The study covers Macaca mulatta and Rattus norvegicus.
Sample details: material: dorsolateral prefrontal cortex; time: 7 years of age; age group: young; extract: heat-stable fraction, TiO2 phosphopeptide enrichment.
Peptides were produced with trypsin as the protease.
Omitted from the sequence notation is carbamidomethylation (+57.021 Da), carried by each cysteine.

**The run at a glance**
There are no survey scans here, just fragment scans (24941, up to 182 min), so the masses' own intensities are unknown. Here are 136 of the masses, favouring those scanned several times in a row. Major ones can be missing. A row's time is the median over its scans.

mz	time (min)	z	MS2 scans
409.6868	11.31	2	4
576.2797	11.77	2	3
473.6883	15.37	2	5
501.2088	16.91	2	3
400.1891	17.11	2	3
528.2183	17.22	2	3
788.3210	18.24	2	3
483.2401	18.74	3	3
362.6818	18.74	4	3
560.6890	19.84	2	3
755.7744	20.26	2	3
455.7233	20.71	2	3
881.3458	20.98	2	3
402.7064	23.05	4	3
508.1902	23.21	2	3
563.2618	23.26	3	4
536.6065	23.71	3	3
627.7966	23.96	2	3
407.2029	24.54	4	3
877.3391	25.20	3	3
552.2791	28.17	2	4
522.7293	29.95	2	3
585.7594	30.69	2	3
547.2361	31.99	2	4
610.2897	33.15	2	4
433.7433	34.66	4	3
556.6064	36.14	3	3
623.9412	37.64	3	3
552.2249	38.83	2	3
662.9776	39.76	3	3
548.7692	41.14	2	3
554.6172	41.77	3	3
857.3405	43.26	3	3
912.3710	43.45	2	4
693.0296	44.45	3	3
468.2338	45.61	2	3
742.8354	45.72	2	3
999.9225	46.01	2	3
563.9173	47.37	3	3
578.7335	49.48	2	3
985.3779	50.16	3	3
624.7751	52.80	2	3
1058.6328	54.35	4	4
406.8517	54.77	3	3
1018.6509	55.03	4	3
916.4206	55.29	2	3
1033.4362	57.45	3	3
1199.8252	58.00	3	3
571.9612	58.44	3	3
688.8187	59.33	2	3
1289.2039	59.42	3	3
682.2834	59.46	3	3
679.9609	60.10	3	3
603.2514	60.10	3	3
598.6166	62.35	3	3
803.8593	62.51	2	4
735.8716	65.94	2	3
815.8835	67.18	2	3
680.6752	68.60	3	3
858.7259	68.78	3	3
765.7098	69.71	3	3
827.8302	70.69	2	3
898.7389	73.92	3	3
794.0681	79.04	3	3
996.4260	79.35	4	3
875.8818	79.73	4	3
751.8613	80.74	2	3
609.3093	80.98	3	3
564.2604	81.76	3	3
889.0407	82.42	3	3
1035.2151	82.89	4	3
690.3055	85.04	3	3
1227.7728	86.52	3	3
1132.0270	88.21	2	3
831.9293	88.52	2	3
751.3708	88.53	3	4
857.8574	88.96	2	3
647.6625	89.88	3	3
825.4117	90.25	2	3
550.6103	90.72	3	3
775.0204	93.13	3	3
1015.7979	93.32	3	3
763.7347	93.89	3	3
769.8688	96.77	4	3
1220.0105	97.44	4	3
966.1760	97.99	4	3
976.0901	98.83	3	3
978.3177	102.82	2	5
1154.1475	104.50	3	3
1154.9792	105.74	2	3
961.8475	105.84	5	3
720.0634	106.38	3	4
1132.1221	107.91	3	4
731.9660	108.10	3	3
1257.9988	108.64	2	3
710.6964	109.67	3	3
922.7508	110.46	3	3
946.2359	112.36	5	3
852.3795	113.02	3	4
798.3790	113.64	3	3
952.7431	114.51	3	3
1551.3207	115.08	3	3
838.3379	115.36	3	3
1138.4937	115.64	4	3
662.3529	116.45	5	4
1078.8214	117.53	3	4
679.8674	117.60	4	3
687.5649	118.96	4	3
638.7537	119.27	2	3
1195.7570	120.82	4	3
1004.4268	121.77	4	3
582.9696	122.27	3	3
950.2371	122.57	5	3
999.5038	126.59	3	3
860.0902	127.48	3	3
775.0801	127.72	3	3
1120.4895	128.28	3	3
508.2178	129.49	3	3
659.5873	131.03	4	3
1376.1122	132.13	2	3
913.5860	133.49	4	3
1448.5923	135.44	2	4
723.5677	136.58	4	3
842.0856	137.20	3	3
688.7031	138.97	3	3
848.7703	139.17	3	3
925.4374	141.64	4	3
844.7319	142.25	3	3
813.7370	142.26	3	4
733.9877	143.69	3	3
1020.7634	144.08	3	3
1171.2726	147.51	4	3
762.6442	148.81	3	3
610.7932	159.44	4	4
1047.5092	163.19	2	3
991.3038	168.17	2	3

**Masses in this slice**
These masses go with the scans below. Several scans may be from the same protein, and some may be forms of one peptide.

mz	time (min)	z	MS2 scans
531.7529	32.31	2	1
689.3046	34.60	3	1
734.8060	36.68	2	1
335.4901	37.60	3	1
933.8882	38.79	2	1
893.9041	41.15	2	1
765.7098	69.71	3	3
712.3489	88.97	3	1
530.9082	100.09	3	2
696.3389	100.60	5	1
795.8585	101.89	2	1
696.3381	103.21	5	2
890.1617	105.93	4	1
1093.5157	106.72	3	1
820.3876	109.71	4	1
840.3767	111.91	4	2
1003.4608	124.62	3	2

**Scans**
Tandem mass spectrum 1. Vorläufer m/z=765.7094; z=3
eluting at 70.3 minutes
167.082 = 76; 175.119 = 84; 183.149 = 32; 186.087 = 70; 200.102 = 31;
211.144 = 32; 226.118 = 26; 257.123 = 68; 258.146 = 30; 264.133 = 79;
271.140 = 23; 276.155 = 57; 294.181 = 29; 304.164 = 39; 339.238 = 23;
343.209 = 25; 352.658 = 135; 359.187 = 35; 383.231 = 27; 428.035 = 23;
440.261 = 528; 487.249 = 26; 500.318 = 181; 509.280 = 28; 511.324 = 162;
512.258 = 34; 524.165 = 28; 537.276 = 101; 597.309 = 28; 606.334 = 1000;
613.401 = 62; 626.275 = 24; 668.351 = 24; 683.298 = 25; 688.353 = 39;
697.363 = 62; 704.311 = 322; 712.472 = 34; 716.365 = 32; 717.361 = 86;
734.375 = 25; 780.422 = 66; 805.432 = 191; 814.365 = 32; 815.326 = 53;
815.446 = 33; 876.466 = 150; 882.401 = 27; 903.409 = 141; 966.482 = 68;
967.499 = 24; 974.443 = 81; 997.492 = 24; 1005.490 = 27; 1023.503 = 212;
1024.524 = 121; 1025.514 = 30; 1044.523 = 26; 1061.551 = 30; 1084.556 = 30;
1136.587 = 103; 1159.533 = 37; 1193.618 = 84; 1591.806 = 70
Match: KPLTAPGDGEGLGQAAQPS[+79.9663]PPAR
Certainty: confident, 99%
From: FHA domain-containing protein (EGK_18602, G7MWJ0)
Peaks accounted for: y6-H3PO4+ (606.334), y4+ (440.261), y6+ (704.311), b11+ (1023.503), y8-H3PO4+ (805.432), b5+ (511.324), y9-H3PO4+ (876.466), y8+ (903.409), y6++ (352.658), b12+ (1136.587), b13+ (1193.618), y1+ (175.119), y9+ (974.443), int GQ (186.087), b17+ (1591.806), b10+ (966.482), int GQA (257.123), b8+ (780.422), b15-NH3++ (688.353), y11+ (1159.533), b11++ (512.258), int PL-CO (183.149), y7-H2O+ (814.365), int PL (211.144), int QA (200.102), y11-H3PO4+ (1061.551), b13++ (597.309), y5-H3PO4+ (509.280), b11-H2O+ (1005.490), int PLTA (383.231), int QP (226.118), y3+ (343.209), b3+ (339.238), int QAA (271.140)

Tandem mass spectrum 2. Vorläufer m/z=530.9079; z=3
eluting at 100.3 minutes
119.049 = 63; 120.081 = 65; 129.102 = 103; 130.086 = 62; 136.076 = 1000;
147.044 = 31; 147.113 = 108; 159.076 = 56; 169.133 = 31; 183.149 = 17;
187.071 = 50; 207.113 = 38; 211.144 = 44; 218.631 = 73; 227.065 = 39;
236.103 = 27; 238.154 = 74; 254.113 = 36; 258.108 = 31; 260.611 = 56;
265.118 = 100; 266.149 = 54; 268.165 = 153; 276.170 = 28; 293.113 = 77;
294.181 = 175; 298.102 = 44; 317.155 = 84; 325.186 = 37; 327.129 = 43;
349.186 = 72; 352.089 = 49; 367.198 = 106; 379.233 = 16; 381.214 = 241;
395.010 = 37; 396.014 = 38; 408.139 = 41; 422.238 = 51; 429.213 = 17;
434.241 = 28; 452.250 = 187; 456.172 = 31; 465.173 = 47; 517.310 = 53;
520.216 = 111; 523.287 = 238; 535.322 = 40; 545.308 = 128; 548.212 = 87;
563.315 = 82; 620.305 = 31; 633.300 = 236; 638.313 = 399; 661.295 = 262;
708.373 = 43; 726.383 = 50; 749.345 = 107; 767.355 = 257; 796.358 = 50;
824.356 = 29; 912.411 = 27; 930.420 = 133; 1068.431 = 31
Match: LPSS[+79.9663]PVYEDAASFK
Certainty: leaning, 65%
Alternative assignments: LPS[+79.9663]SPVYEDAASFK, doubtful, 35%
These differ only in where the modification sits.
From: Src substrate cortactin (CTTN, A0A1D5RDP4)
Fragments explained for the first candidate: imm(Y) (136.076), y6+ (638.313), b6+ (661.295), y7+ (767.355), y3+ (381.214), y5+ (523.287), a6+ (633.300), y4+ (452.250), y2+ (294.181), y8+ (930.420), y1+ (147.113), y7-H2O+ (749.345), b4-H3PO4+ (367.198), y1-H2O+ (129.102), int YE-CO (265.118), int PSS[+79.9663]PV (548.212), b6-H3PO4+ (563.315), int YE (293.113), imm(F) (120.081), y1-NH3+ (130.086), int AS (159.076), a7+ (796.358), b7-H3PO4+ (726.383), int DA (187.071), int PSS[+79.9663] (352.089), b4+ (465.173), b2+ (211.144), int YED (408.139), b9+ (1068.431), y6-H2O+ (620.305), int DAA (258.108), b7+ (824.356), y2-H2O+ (276.170), y4-H2O+ (434.241), y8-H2O+ (912.411), a2+ (183.149)

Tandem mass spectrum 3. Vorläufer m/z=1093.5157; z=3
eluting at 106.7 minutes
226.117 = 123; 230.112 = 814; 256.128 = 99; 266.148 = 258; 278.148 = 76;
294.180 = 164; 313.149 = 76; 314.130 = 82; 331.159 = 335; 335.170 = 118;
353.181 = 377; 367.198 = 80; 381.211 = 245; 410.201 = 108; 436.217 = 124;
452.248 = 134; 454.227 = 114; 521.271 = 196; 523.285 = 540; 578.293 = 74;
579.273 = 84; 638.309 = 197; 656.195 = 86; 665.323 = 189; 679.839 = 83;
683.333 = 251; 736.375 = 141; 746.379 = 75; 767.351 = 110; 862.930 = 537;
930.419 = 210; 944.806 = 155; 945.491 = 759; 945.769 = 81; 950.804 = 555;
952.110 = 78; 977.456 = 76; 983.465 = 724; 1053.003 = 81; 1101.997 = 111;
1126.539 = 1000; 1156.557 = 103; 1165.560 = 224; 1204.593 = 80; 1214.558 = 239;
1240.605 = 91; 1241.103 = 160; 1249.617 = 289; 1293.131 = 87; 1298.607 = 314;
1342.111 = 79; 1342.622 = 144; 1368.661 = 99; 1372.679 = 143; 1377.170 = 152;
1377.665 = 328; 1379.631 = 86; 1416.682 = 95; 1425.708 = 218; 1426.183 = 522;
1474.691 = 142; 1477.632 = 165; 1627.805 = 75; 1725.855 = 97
Match: TQTPPASPAPQPTEERLPSS[+79.9663]PVYEDAASFK
Certainty: fairly confident, 85%
Alternative assignments: TQTPPASPAPQPTEERLPS[+79.9663]SPVYEDAASFK, doubtful, 15%
These differ only in where the modification sits.
From: Src substrate cortactin (CTTN, A0A1D5RDP4)
Fragments explained for the first candidate: y10+ (1126.539), b2+ (230.112), y27+++ (983.465), y5+ (523.285), int PPAS (353.181), b3+ (331.159), y26-H3PO4++ M+1 (1377.665), y23++ (1298.607), y23-H3PO4++ (1249.617), int PPA (266.148), b7+ (683.333), y3+ (381.211), y21++ (1214.558), y21-H3PO4++ (1165.560), y27-H3PO4++ (1425.708), y8+ (930.419), y6+ (638.309), int PPASPA (521.271), b7-H2O+ (665.323), y13+ (1477.632), y2+ (294.180), y26-H3PO4++ (1377.170), y24++ M+1 (1342.622), y27++ (1474.691), y4+ (452.248), int PQ (226.117), y19++ (1101.997), y7+ (767.351), b4-H2O+ (410.201), b12-NH3+ (1156.557), int PAS (256.128), y24-H3PO4++ (1293.131), y13-H3PO4+ (1379.631), b6-NH3+ (579.273), b3-NH3+ (314.130), y19-H3PO4++ (1053.003), int TPPA (367.198), y24++ (1342.111), b3-H2O+ (313.149), b6-H2O+ (578.293)

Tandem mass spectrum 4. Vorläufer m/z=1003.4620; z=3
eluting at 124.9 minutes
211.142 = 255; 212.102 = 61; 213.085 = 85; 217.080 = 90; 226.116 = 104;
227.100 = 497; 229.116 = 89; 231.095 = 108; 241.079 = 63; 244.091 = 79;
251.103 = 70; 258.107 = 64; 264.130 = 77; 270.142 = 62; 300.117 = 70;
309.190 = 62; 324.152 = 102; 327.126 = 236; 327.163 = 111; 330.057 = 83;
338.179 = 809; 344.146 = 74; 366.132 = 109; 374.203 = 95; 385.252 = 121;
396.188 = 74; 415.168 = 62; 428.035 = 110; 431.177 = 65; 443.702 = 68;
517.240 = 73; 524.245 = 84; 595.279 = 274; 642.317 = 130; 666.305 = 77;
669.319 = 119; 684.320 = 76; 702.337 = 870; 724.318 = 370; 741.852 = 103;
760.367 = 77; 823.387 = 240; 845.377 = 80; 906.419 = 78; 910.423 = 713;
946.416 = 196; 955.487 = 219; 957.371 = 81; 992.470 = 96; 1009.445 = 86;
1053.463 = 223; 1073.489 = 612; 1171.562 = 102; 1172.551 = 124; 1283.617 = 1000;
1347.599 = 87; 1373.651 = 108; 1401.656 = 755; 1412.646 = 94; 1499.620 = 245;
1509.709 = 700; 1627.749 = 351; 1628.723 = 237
Match: AELS[+79.9663]YRGPVSETEPEPLYSVEAADYR
Certainty: fairly confident, 90%
From: Src substrate cortactin (CTTN, A0A1D5RDP4)
Peaks accounted for: y11+ (1283.617), b6-H3PO4+ (702.337), y2+ (338.179), b13-H3PO4+ (1401.656), y8+ (910.423), y13+ (1509.709), y9+ (1073.489), int EP (227.100), y6+ (724.318), b15-H3PO4+ (1627.749), y5+ (595.279), int PL (211.142), b13+ (1499.620), y7+ (823.387), b9+ (1053.463), b9-H3PO4+ (955.487), y11++ (642.317), int ET (231.095), int PEP (324.152), b11-H3PO4+ (1171.562), int PLY (374.203), y12+ (1412.646), int SE (217.080), int VE (229.116), int ET-H2O (213.085), y4+ (524.245), int YS (251.103), int AAD (258.107)

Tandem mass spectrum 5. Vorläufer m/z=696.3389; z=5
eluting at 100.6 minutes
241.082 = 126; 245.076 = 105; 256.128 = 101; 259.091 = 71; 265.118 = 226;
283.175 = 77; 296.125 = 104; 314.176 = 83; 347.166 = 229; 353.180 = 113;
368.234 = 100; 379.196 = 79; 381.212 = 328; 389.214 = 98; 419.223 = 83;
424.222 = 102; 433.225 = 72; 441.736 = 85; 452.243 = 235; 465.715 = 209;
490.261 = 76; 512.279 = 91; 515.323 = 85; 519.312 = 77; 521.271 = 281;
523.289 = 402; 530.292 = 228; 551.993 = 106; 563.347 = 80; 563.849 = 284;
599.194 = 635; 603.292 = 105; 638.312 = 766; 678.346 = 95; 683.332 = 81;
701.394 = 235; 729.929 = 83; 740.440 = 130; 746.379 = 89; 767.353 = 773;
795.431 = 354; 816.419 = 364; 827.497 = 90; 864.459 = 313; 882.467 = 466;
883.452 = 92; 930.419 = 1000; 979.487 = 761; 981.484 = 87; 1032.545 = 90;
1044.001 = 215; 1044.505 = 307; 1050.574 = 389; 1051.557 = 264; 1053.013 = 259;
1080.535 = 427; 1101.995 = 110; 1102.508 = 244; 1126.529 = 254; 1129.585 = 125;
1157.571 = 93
Against scan 3, the neutral mass is about 199.13 Da heavier. Shared peaks include that scan's y3+, y4+, y5+, y6+, y7+, y8+, y10+ and y19++. Moved by the same mass: that scan's b3+ to 530.292 (b5+ here), b7+ to 882.467 (b9+ here).
Match: AKTQTPPASPAPQPTEERLPSS[+79.9663]PVYEDAASFK
Certainty: tentative, 60%
Alternative assignments: AKTQTPPASPAPQPTEERLPS[+79.9663]SPVYEDAASFK, doubtful, 25%; AKTQTPPASPAPQPT[+79.9663]EERLPSSPVYEDAASFK, doubtful, 5%
These differ only in where the modification sits.
From: Src substrate cortactin (CTTN, A0A1D5RDP4)
Fragments explained for the first candidate: y8+ (930.419), y7+ (767.353), y6+ (638.312), b9+ (882.467), y5+ (523.289), b11+ (1050.574), b8+ (795.431), y3+ (381.212), b9-H2O+ (864.459), int PPASPA (521.271), y19-H3PO4++ (1053.013), y10+ (1126.529), y4+ (452.243), b5+ (530.292), y8++ (465.715), int EE-H2O (241.082), b12-H2O+ (1129.585), int PPAS (353.180), y19++ (1101.995), int ED (245.076), int PAS (256.128), b8-H2O++ (389.214), b14-NH3++ (678.346), b5-H2O+ (512.279), b11-H2O+ (1032.545), b9++ (441.736), b6++ (314.176), b3-H2O+ (283.175), b10++ (490.261), b9-NH3++ (433.225), int EE (259.091)

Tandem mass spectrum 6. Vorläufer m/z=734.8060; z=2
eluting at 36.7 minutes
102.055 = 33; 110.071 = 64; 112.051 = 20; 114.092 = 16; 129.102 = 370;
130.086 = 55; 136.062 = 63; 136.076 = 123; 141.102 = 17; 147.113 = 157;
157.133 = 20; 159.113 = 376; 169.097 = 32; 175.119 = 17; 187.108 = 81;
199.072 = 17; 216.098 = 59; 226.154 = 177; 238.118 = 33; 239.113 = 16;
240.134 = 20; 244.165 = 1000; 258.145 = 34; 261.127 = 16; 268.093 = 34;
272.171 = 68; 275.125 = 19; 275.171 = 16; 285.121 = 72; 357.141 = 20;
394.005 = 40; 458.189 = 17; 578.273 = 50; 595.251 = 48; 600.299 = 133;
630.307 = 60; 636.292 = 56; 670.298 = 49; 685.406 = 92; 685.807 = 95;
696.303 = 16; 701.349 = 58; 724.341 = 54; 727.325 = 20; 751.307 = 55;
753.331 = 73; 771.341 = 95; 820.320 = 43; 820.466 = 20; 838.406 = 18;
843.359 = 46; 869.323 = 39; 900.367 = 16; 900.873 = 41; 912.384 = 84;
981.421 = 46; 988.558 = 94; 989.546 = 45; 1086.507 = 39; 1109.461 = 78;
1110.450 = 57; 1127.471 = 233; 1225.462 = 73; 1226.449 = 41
Match: SQS[+79.9663]FTHTPSGDPK
Certainty: leaning, 80%
Alternative assignments: SQSFT[+79.9663]HTPSGDPK, doubtful, 20%
These differ only in where the modification sits.
From: FHA domain-containing protein (EGK_18602, G7MWJ0)
Fragments explained for the first candidate: y2+ (244.165), y1-H2O+ (129.102), b11-H3PO4+ (1127.471), y2-H2O+ (226.154), y1+ (147.113), y6+ (600.299), b7-H3PO4+ (771.341), b11+ (1225.462), b3-H3PO4+ (285.121), imm(H) (110.071), b2+ (216.098), y7+ (701.349), y1-NH3+ (130.086), y11-H3PO4++ (578.273), b6-H3PO4+ (670.298), b7+ (869.323), int PSGD (357.141), y8+ (838.406), b2-NH3+ (199.072), int TH (239.113)

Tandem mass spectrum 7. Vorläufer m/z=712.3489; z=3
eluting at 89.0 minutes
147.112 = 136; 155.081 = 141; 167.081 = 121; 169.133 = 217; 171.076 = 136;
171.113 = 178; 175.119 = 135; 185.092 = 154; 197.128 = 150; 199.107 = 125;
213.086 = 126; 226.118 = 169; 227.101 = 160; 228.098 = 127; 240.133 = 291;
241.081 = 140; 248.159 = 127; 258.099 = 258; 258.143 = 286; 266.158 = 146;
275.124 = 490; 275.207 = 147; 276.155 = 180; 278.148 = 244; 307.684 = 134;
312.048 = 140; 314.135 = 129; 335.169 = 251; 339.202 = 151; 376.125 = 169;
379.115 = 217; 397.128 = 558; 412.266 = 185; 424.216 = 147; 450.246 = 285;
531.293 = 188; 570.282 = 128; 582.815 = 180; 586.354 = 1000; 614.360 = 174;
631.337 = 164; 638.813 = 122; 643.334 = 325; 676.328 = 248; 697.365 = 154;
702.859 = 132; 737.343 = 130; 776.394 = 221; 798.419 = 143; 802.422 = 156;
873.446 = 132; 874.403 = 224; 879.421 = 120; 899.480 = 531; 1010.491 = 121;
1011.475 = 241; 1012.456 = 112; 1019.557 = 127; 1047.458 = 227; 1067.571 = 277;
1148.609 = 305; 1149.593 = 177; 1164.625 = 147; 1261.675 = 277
Match: GTS[+79.9663]PVGPPTPPPAPTDPQLTK
Certainty: leaning, 65%
Alternative assignments: GTSPVGPPT[+79.9663]PPPAPTDPQLTK, doubtful, 25%; GT[+79.9663]SPVGPPTPPPAPTDPQLTK, doubtful, 10%
These differ only in where the modification sits.
From: FHA domain-containing protein (EGK_18602, G7MWJ0)
Fragments explained for the first candidate: y5+ (586.354), y8+ (899.480), y8++ (450.246), y10+ (1067.571), y12+ (1261.675), b9-H3PO4+ (776.394), y11++ (582.815), y12++ (631.337), y7+ (802.422), int PQL (339.202), y11+ (1164.625), b5-H3PO4+ (424.216), y16-H2O++ (798.419), y1+ (147.112), b10-H3PO4+ (873.446), int PTD (314.135), b3-H3PO4+ (228.098), y2+ (248.159)

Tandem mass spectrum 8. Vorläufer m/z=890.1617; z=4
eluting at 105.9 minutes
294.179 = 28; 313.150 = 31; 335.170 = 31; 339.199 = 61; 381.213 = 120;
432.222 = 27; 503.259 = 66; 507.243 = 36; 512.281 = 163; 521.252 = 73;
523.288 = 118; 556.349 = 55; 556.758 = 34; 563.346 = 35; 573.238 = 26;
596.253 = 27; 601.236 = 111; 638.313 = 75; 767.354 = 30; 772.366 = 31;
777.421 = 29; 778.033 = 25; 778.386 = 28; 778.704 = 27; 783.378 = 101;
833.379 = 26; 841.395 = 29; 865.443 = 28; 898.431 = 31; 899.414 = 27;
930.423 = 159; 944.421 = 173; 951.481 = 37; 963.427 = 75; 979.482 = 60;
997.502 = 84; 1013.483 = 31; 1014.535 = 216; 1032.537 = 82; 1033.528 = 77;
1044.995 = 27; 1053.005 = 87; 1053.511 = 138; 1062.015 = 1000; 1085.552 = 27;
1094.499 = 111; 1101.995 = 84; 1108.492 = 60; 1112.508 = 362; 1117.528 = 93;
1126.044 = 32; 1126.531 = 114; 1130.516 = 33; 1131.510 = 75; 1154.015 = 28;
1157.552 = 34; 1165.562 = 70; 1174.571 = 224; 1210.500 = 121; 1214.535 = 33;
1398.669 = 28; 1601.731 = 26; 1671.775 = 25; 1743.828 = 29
Against scan 3, the neutral mass is about 279.09 Da heavier. The peaks in common include scan 3's y2+, y3+, y5+, y6+, y7+, y8+ and y10+.
Match: AKTQT[+79.9663]PPAS[+79.9663]PAPQPTEERLPSSPVYEDAASFK
Certainty: leaning, 80%
Alternative assignments: AKT[+79.9663]QTPPAS[+79.9663]PAPQPTEERLPSSPVYEDAASFK, doubtful, 15%
These differ only in where the modification sits.
From: Src substrate cortactin (CTTN, A0A1D5RDP4)
Fragments explained for the first candidate: y19++ (1062.015), b11-H3PO4+ (1112.508), y21++ (1174.571), b9-H3PO4+ (944.421), b5-H3PO4+ (512.281), y8+ (930.423), y19-NH3++ (1053.511), b11+ (1210.500), y3+ (381.213), y5+ (523.288), y10+ (1126.531), int PPAS[+79.9663]PA (601.236), y21+++ (783.378), y20-NH3++ (1117.528), y19-H2O++ (1053.005), y6+ (638.313), b10-H3PO4++ (521.252), y21-H2O++ (1165.562), b11-H3PO4++ (556.758), y20++ (1126.044), y18++ (1013.483), y16++ (898.431), y7+ (767.354), b8-H3PO4+ (777.421), y31++ (1743.828), y2+ (294.179)

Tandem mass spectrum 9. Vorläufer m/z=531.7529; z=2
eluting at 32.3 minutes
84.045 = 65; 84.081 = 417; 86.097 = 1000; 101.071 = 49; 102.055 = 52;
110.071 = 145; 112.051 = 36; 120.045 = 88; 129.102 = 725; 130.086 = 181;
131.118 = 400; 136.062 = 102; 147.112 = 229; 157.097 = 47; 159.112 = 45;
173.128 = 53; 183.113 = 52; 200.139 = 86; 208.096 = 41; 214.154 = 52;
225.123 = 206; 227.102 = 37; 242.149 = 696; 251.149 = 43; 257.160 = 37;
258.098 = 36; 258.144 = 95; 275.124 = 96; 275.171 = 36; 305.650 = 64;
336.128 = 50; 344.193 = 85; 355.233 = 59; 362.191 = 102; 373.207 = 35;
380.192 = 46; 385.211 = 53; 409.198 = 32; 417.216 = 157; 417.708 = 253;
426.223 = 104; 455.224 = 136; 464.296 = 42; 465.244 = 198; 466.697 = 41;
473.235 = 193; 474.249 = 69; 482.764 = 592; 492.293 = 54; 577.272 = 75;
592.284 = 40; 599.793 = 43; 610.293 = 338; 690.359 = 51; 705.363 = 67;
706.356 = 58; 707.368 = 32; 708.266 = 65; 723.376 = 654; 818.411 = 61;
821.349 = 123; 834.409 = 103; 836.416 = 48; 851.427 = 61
Match: LQLHES[+79.9663]QK
Certainty: confident, 99%
From: Src substrate cortactin (CTTN, A0A1D5RDP4)
Peaks accounted for: imm(L/I) (86.097), y1-H2O+ (129.102), b2+ (242.149), y6-H3PO4+ (723.376), parent-H3PO4++ (482.764), imm(K-NH3) (84.081), y5-H3PO4+ (610.293), y1+ (147.112), b2-NH3+ (225.123), y4-H3PO4+ (473.235), y1-NH3+ (130.086), imm(H) (110.071), y6+ (821.349), y7-H3PO4++ (426.223), y6-H3PO4++ (362.191), y2-NH3+ (258.144), y3-H3PO4+ (344.193), imm(E-H2O) (84.045), y5+ (708.266), y5-H3PO4++ (305.650), b7-H3PO4+ (818.411), b3+ (355.233), b4+ (492.293), imm(E) (102.055), a2+ (214.154), b6-H3PO4+ (690.359), imm(Q) (101.071), int LHE (380.192), int LH (251.149), a4+ (464.296), y7-NH3++ (466.697), y2-H2O+ (257.160), y2+ (275.171)

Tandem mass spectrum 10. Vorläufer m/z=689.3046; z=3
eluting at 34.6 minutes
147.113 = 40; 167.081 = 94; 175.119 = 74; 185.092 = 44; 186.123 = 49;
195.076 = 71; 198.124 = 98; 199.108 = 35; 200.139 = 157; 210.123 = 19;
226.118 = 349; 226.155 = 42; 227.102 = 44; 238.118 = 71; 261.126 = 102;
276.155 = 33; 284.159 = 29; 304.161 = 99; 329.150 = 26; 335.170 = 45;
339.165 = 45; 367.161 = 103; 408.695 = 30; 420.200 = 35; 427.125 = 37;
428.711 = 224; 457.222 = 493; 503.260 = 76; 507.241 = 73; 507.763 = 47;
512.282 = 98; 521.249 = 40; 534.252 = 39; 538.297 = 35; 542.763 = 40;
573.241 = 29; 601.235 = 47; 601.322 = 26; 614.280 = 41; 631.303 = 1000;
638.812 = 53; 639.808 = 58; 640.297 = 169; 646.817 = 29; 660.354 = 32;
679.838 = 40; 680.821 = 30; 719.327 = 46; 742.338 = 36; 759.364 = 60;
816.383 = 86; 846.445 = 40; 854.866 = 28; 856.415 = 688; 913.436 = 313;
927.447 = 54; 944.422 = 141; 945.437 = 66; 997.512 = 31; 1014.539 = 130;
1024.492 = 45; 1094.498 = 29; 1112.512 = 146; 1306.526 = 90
Match: AKTQT[+79.9663]PPAS[+79.9663]PAPQPTEER
Certainty: fairly confident, 95%
Alternative assignments: AKT[+79.9663]QTPPAS[+79.9663]PAPQPTEER, doubtful, 5%
These differ only in where the modification sits.
From: Src substrate cortactin (CTTN, A0A1D5RDP4)
Fragments explained for the first candidate: y5+ (631.303), y7+ (856.415), int PQ (226.118), y7++ (428.711), b2+ (200.139), b11-H3PO4+ (1112.512), b9-H3PO4+ (944.422), y2+ (304.161), b5-H3PO4+ (512.282), int PQ-CO (198.124), y1+ (175.119), y6+ (759.364), y8+ (927.447), int PPAS[+79.9663]PA (601.235), y5-NH3+ (614.280), y13-H3PO4++ (679.838), y4+ (534.252), y6-NH3+ (742.338), y7-NH3++ (420.200), int PT (199.108), b3-NH3+ (284.159)

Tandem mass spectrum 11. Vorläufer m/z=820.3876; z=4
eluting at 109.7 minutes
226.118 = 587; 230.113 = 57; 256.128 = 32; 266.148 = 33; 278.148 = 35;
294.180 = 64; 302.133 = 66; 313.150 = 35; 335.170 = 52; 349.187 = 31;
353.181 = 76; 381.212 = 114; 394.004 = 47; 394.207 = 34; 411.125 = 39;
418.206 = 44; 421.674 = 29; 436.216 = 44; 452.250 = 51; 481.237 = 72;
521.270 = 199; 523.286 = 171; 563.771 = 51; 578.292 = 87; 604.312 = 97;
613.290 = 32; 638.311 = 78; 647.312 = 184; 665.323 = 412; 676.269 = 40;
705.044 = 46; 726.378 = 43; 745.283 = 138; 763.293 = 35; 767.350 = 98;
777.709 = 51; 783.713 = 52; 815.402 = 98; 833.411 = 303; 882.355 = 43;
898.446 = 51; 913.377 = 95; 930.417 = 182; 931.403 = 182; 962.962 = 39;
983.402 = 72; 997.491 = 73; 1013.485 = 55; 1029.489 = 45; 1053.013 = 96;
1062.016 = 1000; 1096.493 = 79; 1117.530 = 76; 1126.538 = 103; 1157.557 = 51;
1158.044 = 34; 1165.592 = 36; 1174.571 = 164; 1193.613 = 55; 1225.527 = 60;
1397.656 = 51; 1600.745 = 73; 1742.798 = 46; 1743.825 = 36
Same neutral mass as scan 3, at another charge, but 3 min later. A modification may sit on another residue here, which would move the fragments between the two sites. Shared peaks include scan 3's y2+, y3+, y4+, y5+, y6+, y7+, y8+ and y10+.
Match: TQT[+79.9663]PPASPAPQPTEERLPSSPVYEDAASFK
Certainty: fairly confident, 95%
From: Src substrate cortactin (CTTN, A0A1D5RDP4)
Peaks accounted for: y19++ (1062.016), int PQ (226.118), b7-H3PO4+ (665.323), b9-H3PO4+ (833.411), int PPASPA (521.270), y8+ (930.417), y5+ (523.286), y21++ (1174.571), b7-H2O+ (745.283), y3+ (381.212), y10+ (1126.538), y7+ (767.350), y19-H2O++ (1053.013), b9-H2O+ (913.377), b6-H3PO4+ (578.292), y6+ (638.311), y20-NH3++ (1117.530), int PPAS (353.181), y2+ (294.180), b2+ (230.113), y18++ (1013.485), y13+ (1397.656), y10++ (563.771), y16++ (898.446), y4+ (452.250), y9+ (1029.489), int PTEERL (726.378), b6+ (676.269), b3+ (411.125), y17++ (962.962), b3-H3PO4+ (313.150), b7+ (763.293), int PAPQ (394.207), int PPA (266.148), int PAS (256.128), int PTEER (613.290)

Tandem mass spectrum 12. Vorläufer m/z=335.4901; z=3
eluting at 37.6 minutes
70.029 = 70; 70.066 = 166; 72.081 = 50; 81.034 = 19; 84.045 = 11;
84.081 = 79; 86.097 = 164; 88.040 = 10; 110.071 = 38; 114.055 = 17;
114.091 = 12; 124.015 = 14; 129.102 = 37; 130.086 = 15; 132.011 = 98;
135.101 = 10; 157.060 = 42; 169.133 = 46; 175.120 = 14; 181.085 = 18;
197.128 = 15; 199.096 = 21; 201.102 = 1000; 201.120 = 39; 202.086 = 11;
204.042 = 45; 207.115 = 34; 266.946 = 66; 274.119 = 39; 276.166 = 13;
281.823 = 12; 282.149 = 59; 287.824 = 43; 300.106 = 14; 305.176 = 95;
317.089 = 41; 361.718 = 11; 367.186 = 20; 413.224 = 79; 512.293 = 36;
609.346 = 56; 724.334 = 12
Match: S[+79.9663]DLPVHTR
Certainty: confident, 99%
From: FHA domain-containing protein (EGK_18602, G7MWJ0)
Peaks accounted for: imm(P) (70.066), imm(L/I) (86.097), y5++ (305.176), y3+ (413.224), y5+ (609.346), imm(V) (72.081), imm(H) (110.071), y4+ (512.293), y3++ (207.115), y1+ (175.120), y2+ (276.166), y6++ (361.718), imm(D) (88.040)

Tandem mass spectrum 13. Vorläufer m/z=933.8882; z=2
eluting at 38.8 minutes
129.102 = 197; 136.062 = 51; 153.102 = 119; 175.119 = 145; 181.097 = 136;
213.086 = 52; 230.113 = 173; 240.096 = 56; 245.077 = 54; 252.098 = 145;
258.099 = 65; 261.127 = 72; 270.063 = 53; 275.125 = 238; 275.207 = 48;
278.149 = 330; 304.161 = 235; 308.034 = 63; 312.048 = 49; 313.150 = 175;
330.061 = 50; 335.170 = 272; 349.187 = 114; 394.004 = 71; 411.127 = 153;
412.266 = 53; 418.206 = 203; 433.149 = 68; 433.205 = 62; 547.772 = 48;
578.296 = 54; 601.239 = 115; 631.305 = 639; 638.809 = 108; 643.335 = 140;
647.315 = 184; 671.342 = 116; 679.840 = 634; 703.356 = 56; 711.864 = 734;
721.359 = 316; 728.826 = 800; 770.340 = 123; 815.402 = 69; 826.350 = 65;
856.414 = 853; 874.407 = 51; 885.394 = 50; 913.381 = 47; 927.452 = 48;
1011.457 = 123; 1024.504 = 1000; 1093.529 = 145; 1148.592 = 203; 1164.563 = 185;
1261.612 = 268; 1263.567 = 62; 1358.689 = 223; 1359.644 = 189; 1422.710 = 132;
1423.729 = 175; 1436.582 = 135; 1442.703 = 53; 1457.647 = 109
Compared with scan 10, the neutral mass is about 199.13 Da lighter. The peaks in common include scan 10's y1+, y2+, y5+, y7+ and y8+.
Match: TQT[+79.9663]PPAS[+79.9663]PAPQPTEER
Certainty: confident, 99%
From: Src substrate cortactin (CTTN, A0A1D5RDP4)
Peaks accounted for: y9+ (1024.504), y7+ (856.414), y13++ (728.826), y5+ (631.305), y13-H3PO4++ (679.840), y12-H3PO4+ (1261.612), y2+ (304.161), y11-H3PO4+ (1164.563), b3-H3PO4+ (313.150), b2+ (230.113), b3+ (411.127), y1+ (175.119), y10-H3PO4+ (1093.529), y14-H3PO4++ (770.340), int PPAS[+79.9663]PA (601.239), int PPAS[+79.9663] (433.149), y3+ (433.205), b6-H3PO4+ (578.296), b2-NH3+ (213.086), y8+ (927.452), b9-H3PO4+ (913.381)

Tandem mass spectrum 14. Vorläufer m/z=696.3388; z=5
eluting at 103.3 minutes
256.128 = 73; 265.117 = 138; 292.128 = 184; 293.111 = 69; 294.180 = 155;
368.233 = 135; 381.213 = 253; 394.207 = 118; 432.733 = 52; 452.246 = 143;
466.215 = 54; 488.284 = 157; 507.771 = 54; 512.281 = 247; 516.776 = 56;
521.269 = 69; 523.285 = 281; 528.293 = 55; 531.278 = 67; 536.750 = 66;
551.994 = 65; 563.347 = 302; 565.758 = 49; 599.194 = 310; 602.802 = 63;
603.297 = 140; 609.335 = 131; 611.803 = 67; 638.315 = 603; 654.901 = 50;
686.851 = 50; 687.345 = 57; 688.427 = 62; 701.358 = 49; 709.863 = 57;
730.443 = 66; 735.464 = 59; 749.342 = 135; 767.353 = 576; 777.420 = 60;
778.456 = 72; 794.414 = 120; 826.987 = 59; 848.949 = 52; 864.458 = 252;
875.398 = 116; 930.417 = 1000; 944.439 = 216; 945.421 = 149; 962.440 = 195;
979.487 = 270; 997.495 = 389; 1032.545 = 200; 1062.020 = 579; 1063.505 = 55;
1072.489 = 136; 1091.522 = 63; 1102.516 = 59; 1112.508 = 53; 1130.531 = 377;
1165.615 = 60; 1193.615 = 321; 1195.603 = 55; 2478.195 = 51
Compared with scan 3, this peptide measures about 199.13 Da heavier. Recurring here: scan 3's y2+, y3+, y4+, y5+, y6+, y7+ and y8+.
Match: AKTQT[+79.9663]PPASPAPQPTEERLPSSPVYEDAASFK
Certainty: leaning, 75%
Alternative assignments: AKT[+79.9663]QTPPASPAPQPTEERLPSSPVYEDAASFK, doubtful, 15%
These differ only in where the modification sits.
From: Src substrate cortactin (CTTN, A0A1D5RDP4)
Fragments explained for the first candidate: y8+ (930.417), y6+ (638.315), y19++ (1062.020), y7+ (767.353), b11+ (1130.531), y5+ (523.285), y3+ (381.213), b9-H3PO4+ (864.458), b5-H3PO4+ (512.281), b9-H2O+ (944.439), b11-H3PO4+ (1032.545), b9+ (962.440), y2+ (294.180), b9-NH3+ (945.421), y4+ (452.246), int YE-CO (265.117), y7-H2O+ (749.342), b6-H3PO4+ (609.335), int PAPQ (394.207), b8+ (875.398), int PAS (256.128), int PPASPA (521.269), int YE (293.111), b8-H3PO4+ (777.420), b11-H3PO4++ (516.776), b11-H2O+ (1112.508), b9-H3PO4++ (432.733), b11++ (565.758)

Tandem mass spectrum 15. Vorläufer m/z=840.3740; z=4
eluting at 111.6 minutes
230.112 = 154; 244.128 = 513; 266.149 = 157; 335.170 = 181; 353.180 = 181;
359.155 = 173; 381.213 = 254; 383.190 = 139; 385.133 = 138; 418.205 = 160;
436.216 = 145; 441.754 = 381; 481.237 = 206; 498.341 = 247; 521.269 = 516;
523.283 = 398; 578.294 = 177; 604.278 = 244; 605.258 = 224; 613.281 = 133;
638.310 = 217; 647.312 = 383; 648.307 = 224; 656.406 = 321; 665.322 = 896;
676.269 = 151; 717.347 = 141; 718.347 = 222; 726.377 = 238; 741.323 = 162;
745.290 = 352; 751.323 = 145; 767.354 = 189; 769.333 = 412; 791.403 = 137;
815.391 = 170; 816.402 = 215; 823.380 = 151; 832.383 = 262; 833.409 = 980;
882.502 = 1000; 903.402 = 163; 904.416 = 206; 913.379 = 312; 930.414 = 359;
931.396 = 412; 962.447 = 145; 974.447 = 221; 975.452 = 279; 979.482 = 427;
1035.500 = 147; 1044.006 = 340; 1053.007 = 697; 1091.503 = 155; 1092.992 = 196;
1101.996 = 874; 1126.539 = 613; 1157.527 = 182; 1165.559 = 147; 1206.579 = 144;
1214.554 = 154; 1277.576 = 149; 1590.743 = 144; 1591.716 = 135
Relative to scan 3, the neutral mass is about 79.94 Da heavier. The peaks in common include that scan's y3+, y5+, y6+, y7+, y8+, y10+, y19++ and y21++.
Match: TQT[+79.9663]PPASPAPQPTEERLPSS[+79.9663]PVYEDAASFK
Certainty: tentative, 60%
Alternative assignments: TQT[+79.9663]PPASPAPQPTEERLPS[+79.9663]SPVYEDAASFK, doubtful, 15%
These differ only in where the modification sits.
From: Src substrate cortactin (CTTN, A0A1D5RDP4), if the peptide is right
Fragments explained for the first candidate: b9-H3PO4+ (833.409), b7-H3PO4+ (665.322), y19++ (1101.996), y19-H3PO4++ (1053.007), y10+ (1126.539), int PPASPA (521.269), b9+ (931.396), y5+ (523.283), y8+ (930.414), b7-H2O+ (745.290), b9-H2O+ (913.379), y3+ (381.213), int PTEERL (726.377), y6+ (638.310), y19-H2O++ (1092.992), y7+ (767.354), y20-NH3++ (1157.527), int PPAS (353.180), b6-H3PO4+ (578.294), int PPA (266.149), y21++ (1214.554), b2+ (230.112), b6+ (676.269), y21-H3PO4++ (1165.559)

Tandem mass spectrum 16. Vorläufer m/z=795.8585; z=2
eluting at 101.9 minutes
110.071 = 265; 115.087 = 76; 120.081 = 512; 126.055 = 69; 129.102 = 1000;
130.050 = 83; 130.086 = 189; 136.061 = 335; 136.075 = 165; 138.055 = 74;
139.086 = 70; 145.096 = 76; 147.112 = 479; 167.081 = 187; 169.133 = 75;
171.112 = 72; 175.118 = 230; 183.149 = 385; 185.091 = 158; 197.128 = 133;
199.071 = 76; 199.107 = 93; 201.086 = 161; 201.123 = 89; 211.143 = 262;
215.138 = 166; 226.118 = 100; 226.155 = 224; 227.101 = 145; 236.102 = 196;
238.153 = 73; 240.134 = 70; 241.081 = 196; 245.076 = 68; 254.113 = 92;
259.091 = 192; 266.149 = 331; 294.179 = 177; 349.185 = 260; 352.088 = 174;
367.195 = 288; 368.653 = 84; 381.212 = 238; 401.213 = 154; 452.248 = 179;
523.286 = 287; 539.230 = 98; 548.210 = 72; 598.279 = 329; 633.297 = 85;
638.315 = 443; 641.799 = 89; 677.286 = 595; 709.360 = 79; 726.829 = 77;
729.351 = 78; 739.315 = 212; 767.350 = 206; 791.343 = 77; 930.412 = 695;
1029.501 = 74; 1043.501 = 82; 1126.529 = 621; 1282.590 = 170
Against scan 11, this peptide measures about 1687.82 Da lighter. Recurring here: that scan's y3+, y4+, y5+, y6+, y7+, y8+, y9+ and y10+.
Match: LPSS[+79.9663]PVYEDAASFK
Certainty: fairly confident, 95%
From: Src substrate cortactin (CTTN, A0A1D5RDP4)
Peaks accounted for: y1-H2O+ (129.102), y8+ (930.412), y10+ (1126.529), imm(F) (120.081), y1+ (147.112), y6+ (638.315), a2+ (183.149), y11-H3PO4++ (598.279), b4-H3PO4+ (367.195), y5+ (523.286), b2+ (211.143), y3+ (381.212), y13++ (739.315), y7+ (767.350), y1-NH3+ (130.086), int PS-H2O (167.081), y4+ (452.248), y2+ (294.179), int PSS[+79.9663] (352.088), y12-H3PO4+ (1282.590), imm(Y) (136.075), int PS (185.091), int PV (197.128), y12-H3PO4++ (641.799), int PV-CO (169.133), y9+ (1029.501), int PSS[+79.9663]PV (548.210), int ED (245.076)

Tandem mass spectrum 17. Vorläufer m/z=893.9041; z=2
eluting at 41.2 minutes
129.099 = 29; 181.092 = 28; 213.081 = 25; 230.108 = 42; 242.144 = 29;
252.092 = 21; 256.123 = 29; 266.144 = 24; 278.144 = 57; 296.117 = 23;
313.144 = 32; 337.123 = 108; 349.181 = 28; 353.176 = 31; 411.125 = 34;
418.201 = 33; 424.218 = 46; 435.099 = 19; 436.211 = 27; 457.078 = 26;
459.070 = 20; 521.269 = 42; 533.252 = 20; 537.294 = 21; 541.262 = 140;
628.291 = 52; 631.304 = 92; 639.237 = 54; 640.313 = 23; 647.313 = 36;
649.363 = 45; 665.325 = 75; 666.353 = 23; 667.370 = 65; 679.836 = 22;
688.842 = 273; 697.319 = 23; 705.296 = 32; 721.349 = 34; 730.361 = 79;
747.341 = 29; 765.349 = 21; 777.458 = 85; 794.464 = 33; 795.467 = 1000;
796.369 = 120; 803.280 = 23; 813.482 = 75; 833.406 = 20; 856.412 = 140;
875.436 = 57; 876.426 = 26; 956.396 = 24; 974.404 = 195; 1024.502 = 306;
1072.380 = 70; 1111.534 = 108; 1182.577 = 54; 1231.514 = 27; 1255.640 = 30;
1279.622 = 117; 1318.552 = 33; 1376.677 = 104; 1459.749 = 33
Against scan 13, the neutral mass is about 79.97 Da lighter. Shared peaks include that scan's b3+, y5+, y7+ and y9+. Shifted by that mass, divided by the ion's charge: that scan's y13++ to 688.842.
Match: TQT[+79.9663]PPASPAPQPTEER
Certainty: confident, 98%
From: Src substrate cortactin (CTTN, A0A1D5RDP4)
Peaks accounted for: y9+ (1024.502), y13++ (688.842), y7+ (856.412), y12+ (1279.622), y10+ (1111.534), y13+ (1376.677), y5+ (631.304), y14-H3PO4++ (730.361), b7-H3PO4+ (665.325), y11+ (1182.577), int PQPT (424.218), int PPASPA (521.269), b3+ (411.125), y12++ (640.313), y13-H2O++ (679.836), b9-H3PO4+ (833.406)

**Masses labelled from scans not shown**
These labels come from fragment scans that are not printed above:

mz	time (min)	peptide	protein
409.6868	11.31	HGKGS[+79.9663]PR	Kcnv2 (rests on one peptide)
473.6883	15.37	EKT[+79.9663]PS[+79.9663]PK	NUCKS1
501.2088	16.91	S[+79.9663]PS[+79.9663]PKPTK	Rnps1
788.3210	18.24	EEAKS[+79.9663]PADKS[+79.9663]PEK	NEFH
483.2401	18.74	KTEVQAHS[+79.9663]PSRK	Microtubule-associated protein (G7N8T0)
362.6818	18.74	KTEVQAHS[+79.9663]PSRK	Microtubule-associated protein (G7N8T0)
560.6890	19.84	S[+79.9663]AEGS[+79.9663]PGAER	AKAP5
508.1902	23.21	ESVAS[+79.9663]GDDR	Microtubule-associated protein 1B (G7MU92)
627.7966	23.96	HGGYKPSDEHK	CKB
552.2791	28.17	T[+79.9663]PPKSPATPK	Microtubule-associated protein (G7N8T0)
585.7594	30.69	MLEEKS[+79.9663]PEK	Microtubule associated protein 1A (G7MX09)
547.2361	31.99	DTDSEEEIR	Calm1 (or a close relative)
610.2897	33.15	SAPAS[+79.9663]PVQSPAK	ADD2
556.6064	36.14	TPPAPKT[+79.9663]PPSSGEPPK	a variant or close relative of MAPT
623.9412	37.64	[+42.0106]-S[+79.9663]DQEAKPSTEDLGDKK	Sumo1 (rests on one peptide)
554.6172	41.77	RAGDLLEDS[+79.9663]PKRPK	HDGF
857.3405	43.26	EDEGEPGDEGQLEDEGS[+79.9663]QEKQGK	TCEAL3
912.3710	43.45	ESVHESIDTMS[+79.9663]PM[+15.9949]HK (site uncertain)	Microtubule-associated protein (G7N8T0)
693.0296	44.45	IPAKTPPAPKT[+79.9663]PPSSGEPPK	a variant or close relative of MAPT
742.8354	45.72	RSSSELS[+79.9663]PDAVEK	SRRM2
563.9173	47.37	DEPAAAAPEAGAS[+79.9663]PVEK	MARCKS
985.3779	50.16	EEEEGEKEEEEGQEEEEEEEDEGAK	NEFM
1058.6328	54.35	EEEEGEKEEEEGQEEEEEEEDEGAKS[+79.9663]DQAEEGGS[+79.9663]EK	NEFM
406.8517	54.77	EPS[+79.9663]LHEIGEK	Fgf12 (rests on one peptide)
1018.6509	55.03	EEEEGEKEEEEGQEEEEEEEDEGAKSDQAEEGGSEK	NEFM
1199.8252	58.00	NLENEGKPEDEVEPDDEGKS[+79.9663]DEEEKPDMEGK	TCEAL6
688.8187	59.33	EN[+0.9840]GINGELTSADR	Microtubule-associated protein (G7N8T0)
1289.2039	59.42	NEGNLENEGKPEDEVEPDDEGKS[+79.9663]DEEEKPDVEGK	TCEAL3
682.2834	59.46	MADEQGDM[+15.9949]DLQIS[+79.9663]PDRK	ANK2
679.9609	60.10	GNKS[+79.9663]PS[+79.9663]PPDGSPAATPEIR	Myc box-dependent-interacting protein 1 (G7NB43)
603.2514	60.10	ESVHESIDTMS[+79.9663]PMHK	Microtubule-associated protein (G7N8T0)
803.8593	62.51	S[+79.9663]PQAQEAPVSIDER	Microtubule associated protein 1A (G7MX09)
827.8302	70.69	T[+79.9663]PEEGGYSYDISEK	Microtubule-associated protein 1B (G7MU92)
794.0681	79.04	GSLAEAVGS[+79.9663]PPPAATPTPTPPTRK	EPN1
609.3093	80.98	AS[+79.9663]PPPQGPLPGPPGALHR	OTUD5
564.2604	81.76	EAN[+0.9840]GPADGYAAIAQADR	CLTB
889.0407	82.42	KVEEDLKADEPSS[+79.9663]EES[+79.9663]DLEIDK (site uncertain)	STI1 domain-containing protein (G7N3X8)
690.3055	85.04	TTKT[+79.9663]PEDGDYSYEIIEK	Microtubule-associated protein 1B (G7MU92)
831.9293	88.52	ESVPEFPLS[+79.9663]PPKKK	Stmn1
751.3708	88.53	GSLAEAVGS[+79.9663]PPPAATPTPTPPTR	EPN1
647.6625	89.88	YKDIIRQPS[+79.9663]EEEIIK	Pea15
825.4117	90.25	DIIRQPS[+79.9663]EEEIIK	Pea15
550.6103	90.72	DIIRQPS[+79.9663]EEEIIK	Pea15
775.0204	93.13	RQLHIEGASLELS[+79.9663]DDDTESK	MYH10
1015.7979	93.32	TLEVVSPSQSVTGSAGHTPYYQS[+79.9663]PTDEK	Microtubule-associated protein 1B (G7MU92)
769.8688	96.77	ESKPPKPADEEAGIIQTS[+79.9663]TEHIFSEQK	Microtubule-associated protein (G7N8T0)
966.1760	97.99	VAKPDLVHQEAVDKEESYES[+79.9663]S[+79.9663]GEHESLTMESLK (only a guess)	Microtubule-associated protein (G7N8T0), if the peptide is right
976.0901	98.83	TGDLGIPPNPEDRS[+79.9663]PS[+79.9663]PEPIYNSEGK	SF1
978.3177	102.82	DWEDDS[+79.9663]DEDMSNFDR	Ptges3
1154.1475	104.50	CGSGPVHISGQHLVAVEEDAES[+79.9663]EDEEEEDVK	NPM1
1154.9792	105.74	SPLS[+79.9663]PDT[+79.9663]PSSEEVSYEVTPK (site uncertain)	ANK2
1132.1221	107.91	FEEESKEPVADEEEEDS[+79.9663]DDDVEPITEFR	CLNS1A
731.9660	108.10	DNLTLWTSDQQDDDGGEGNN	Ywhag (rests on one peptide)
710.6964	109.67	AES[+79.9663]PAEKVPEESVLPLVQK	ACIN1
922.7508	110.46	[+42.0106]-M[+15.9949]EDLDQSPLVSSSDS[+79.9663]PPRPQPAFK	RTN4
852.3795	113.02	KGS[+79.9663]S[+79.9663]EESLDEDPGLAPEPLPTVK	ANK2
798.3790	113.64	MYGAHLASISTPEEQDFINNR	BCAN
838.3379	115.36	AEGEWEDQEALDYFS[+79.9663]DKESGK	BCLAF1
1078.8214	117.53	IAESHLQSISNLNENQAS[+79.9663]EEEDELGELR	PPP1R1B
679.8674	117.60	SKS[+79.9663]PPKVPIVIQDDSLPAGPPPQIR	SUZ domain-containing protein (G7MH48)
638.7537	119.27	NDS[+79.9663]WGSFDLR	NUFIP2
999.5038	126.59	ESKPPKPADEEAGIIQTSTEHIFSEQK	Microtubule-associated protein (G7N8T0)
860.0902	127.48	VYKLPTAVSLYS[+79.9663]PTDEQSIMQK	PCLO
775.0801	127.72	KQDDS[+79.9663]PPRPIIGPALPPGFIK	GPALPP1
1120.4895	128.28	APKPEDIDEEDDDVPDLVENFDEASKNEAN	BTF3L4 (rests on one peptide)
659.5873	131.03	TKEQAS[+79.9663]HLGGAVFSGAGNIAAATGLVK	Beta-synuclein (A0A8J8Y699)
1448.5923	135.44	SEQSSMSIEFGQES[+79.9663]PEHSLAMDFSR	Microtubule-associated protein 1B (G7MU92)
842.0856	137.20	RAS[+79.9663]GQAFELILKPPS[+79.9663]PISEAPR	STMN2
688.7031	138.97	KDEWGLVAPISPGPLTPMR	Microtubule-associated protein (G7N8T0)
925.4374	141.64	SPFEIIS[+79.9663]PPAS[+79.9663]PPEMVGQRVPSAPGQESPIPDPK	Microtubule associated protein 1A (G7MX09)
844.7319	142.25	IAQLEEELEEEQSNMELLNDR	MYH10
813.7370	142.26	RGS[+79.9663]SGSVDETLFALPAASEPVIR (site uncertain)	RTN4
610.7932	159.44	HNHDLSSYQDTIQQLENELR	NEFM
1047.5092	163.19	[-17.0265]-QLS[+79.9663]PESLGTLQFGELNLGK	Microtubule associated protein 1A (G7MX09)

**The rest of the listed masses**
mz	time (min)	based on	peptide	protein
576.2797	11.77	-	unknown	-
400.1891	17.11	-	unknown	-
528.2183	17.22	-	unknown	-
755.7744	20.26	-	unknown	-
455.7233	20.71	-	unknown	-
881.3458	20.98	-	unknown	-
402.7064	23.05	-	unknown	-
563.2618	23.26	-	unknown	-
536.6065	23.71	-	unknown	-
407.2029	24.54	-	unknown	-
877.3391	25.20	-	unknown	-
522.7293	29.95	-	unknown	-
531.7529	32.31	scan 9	LQLHES[+79.9663]QK	CTTN
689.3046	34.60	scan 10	AKTQT[+79.9663]PPAS[+79.9663]PAPQPTEER (site uncertain)	CTTN
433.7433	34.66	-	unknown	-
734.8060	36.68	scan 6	SQS[+79.9663]FTHTPSGDPK (site uncertain)	FHA domain-containing protein (G7MWJ0)
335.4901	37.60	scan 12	S[+79.9663]DLPVHTR	FHA domain-containing protein (G7MWJ0)
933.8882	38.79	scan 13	TQT[+79.9663]PPAS[+79.9663]PAPQPTEER	CTTN
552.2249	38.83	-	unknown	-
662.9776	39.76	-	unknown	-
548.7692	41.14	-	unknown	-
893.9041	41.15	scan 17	TQT[+79.9663]PPASPAPQPTEER	CTTN
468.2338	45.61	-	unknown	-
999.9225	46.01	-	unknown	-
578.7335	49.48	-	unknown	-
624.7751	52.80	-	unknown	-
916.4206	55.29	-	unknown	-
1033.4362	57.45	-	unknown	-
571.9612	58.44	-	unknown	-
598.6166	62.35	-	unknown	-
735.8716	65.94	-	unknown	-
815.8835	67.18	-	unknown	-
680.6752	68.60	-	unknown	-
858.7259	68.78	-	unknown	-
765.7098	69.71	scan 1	KPLTAPGDGEGLGQAAQPS[+79.9663]PPAR	FHA domain-containing protein (G7MWJ0)
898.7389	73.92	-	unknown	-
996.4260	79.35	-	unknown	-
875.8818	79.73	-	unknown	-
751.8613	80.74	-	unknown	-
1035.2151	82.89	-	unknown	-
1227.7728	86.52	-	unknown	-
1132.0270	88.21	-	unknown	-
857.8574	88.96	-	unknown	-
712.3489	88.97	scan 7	GTS[+79.9663]PVGPPTPPPAPTDPQLTK (site uncertain)	FHA domain-containing protein (G7MWJ0)
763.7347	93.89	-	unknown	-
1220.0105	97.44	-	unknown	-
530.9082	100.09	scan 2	LPSS[+79.9663]PVYEDAASFK (site uncertain)	CTTN
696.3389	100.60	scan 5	AKTQTPPASPAPQPTEERLPSS[+79.9663]PVYEDAASFK (site uncertain)	CTTN
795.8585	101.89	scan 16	LPSS[+79.9663]PVYEDAASFK	CTTN
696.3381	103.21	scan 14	AKTQT[+79.9663]PPASPAPQPTEERLPSSPVYEDAASFK (site uncertain)	CTTN
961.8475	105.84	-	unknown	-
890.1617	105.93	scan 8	AKTQT[+79.9663]PPAS[+79.9663]PAPQPTEERLPSSPVYEDAASFK (site uncertain)	CTTN
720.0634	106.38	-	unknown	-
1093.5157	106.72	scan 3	TQTPPASPAPQPTEERLPSS[+79.9663]PVYEDAASFK (site uncertain)	CTTN
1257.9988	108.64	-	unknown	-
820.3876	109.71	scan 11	TQT[+79.9663]PPASPAPQPTEERLPSSPVYEDAASFK	CTTN
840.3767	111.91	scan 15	TQT[+79.9663]PPASPAPQPTEERLPSS[+79.9663]PVYEDAASFK (uncertain)	CTTN, if the peptide is right
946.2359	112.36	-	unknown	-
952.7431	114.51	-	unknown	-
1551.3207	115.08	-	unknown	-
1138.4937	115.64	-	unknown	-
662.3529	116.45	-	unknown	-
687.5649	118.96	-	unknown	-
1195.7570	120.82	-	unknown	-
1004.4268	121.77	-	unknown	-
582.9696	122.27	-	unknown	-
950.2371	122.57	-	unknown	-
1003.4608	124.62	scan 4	AELS[+79.9663]YRGPVSETEPEPLYSVEAADYR	CTTN
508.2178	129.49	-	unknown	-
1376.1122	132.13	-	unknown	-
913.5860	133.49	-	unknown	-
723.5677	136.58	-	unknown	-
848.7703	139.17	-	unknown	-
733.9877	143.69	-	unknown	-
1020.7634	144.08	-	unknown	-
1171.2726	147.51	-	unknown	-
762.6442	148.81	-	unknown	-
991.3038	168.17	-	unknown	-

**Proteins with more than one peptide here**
- Scans 1, 6, 7 and 12: 4 peptides of FHA domain-containing protein (EGK_18602, G7MWJ0). These scans cover residues 341-348, 420-432, 535-555 and 812-834 of its 1590 residues.
- Scans 2, 3, 4, 5, 8, 9, 10, 11, 13, 14, 16 and 17: 7 peptides of Src substrate cortactin (CTTN, A0A1D5RDP4). These scans cover residues 256-263 and 413-470 of its 566 residues. Scan 15 may belong here too.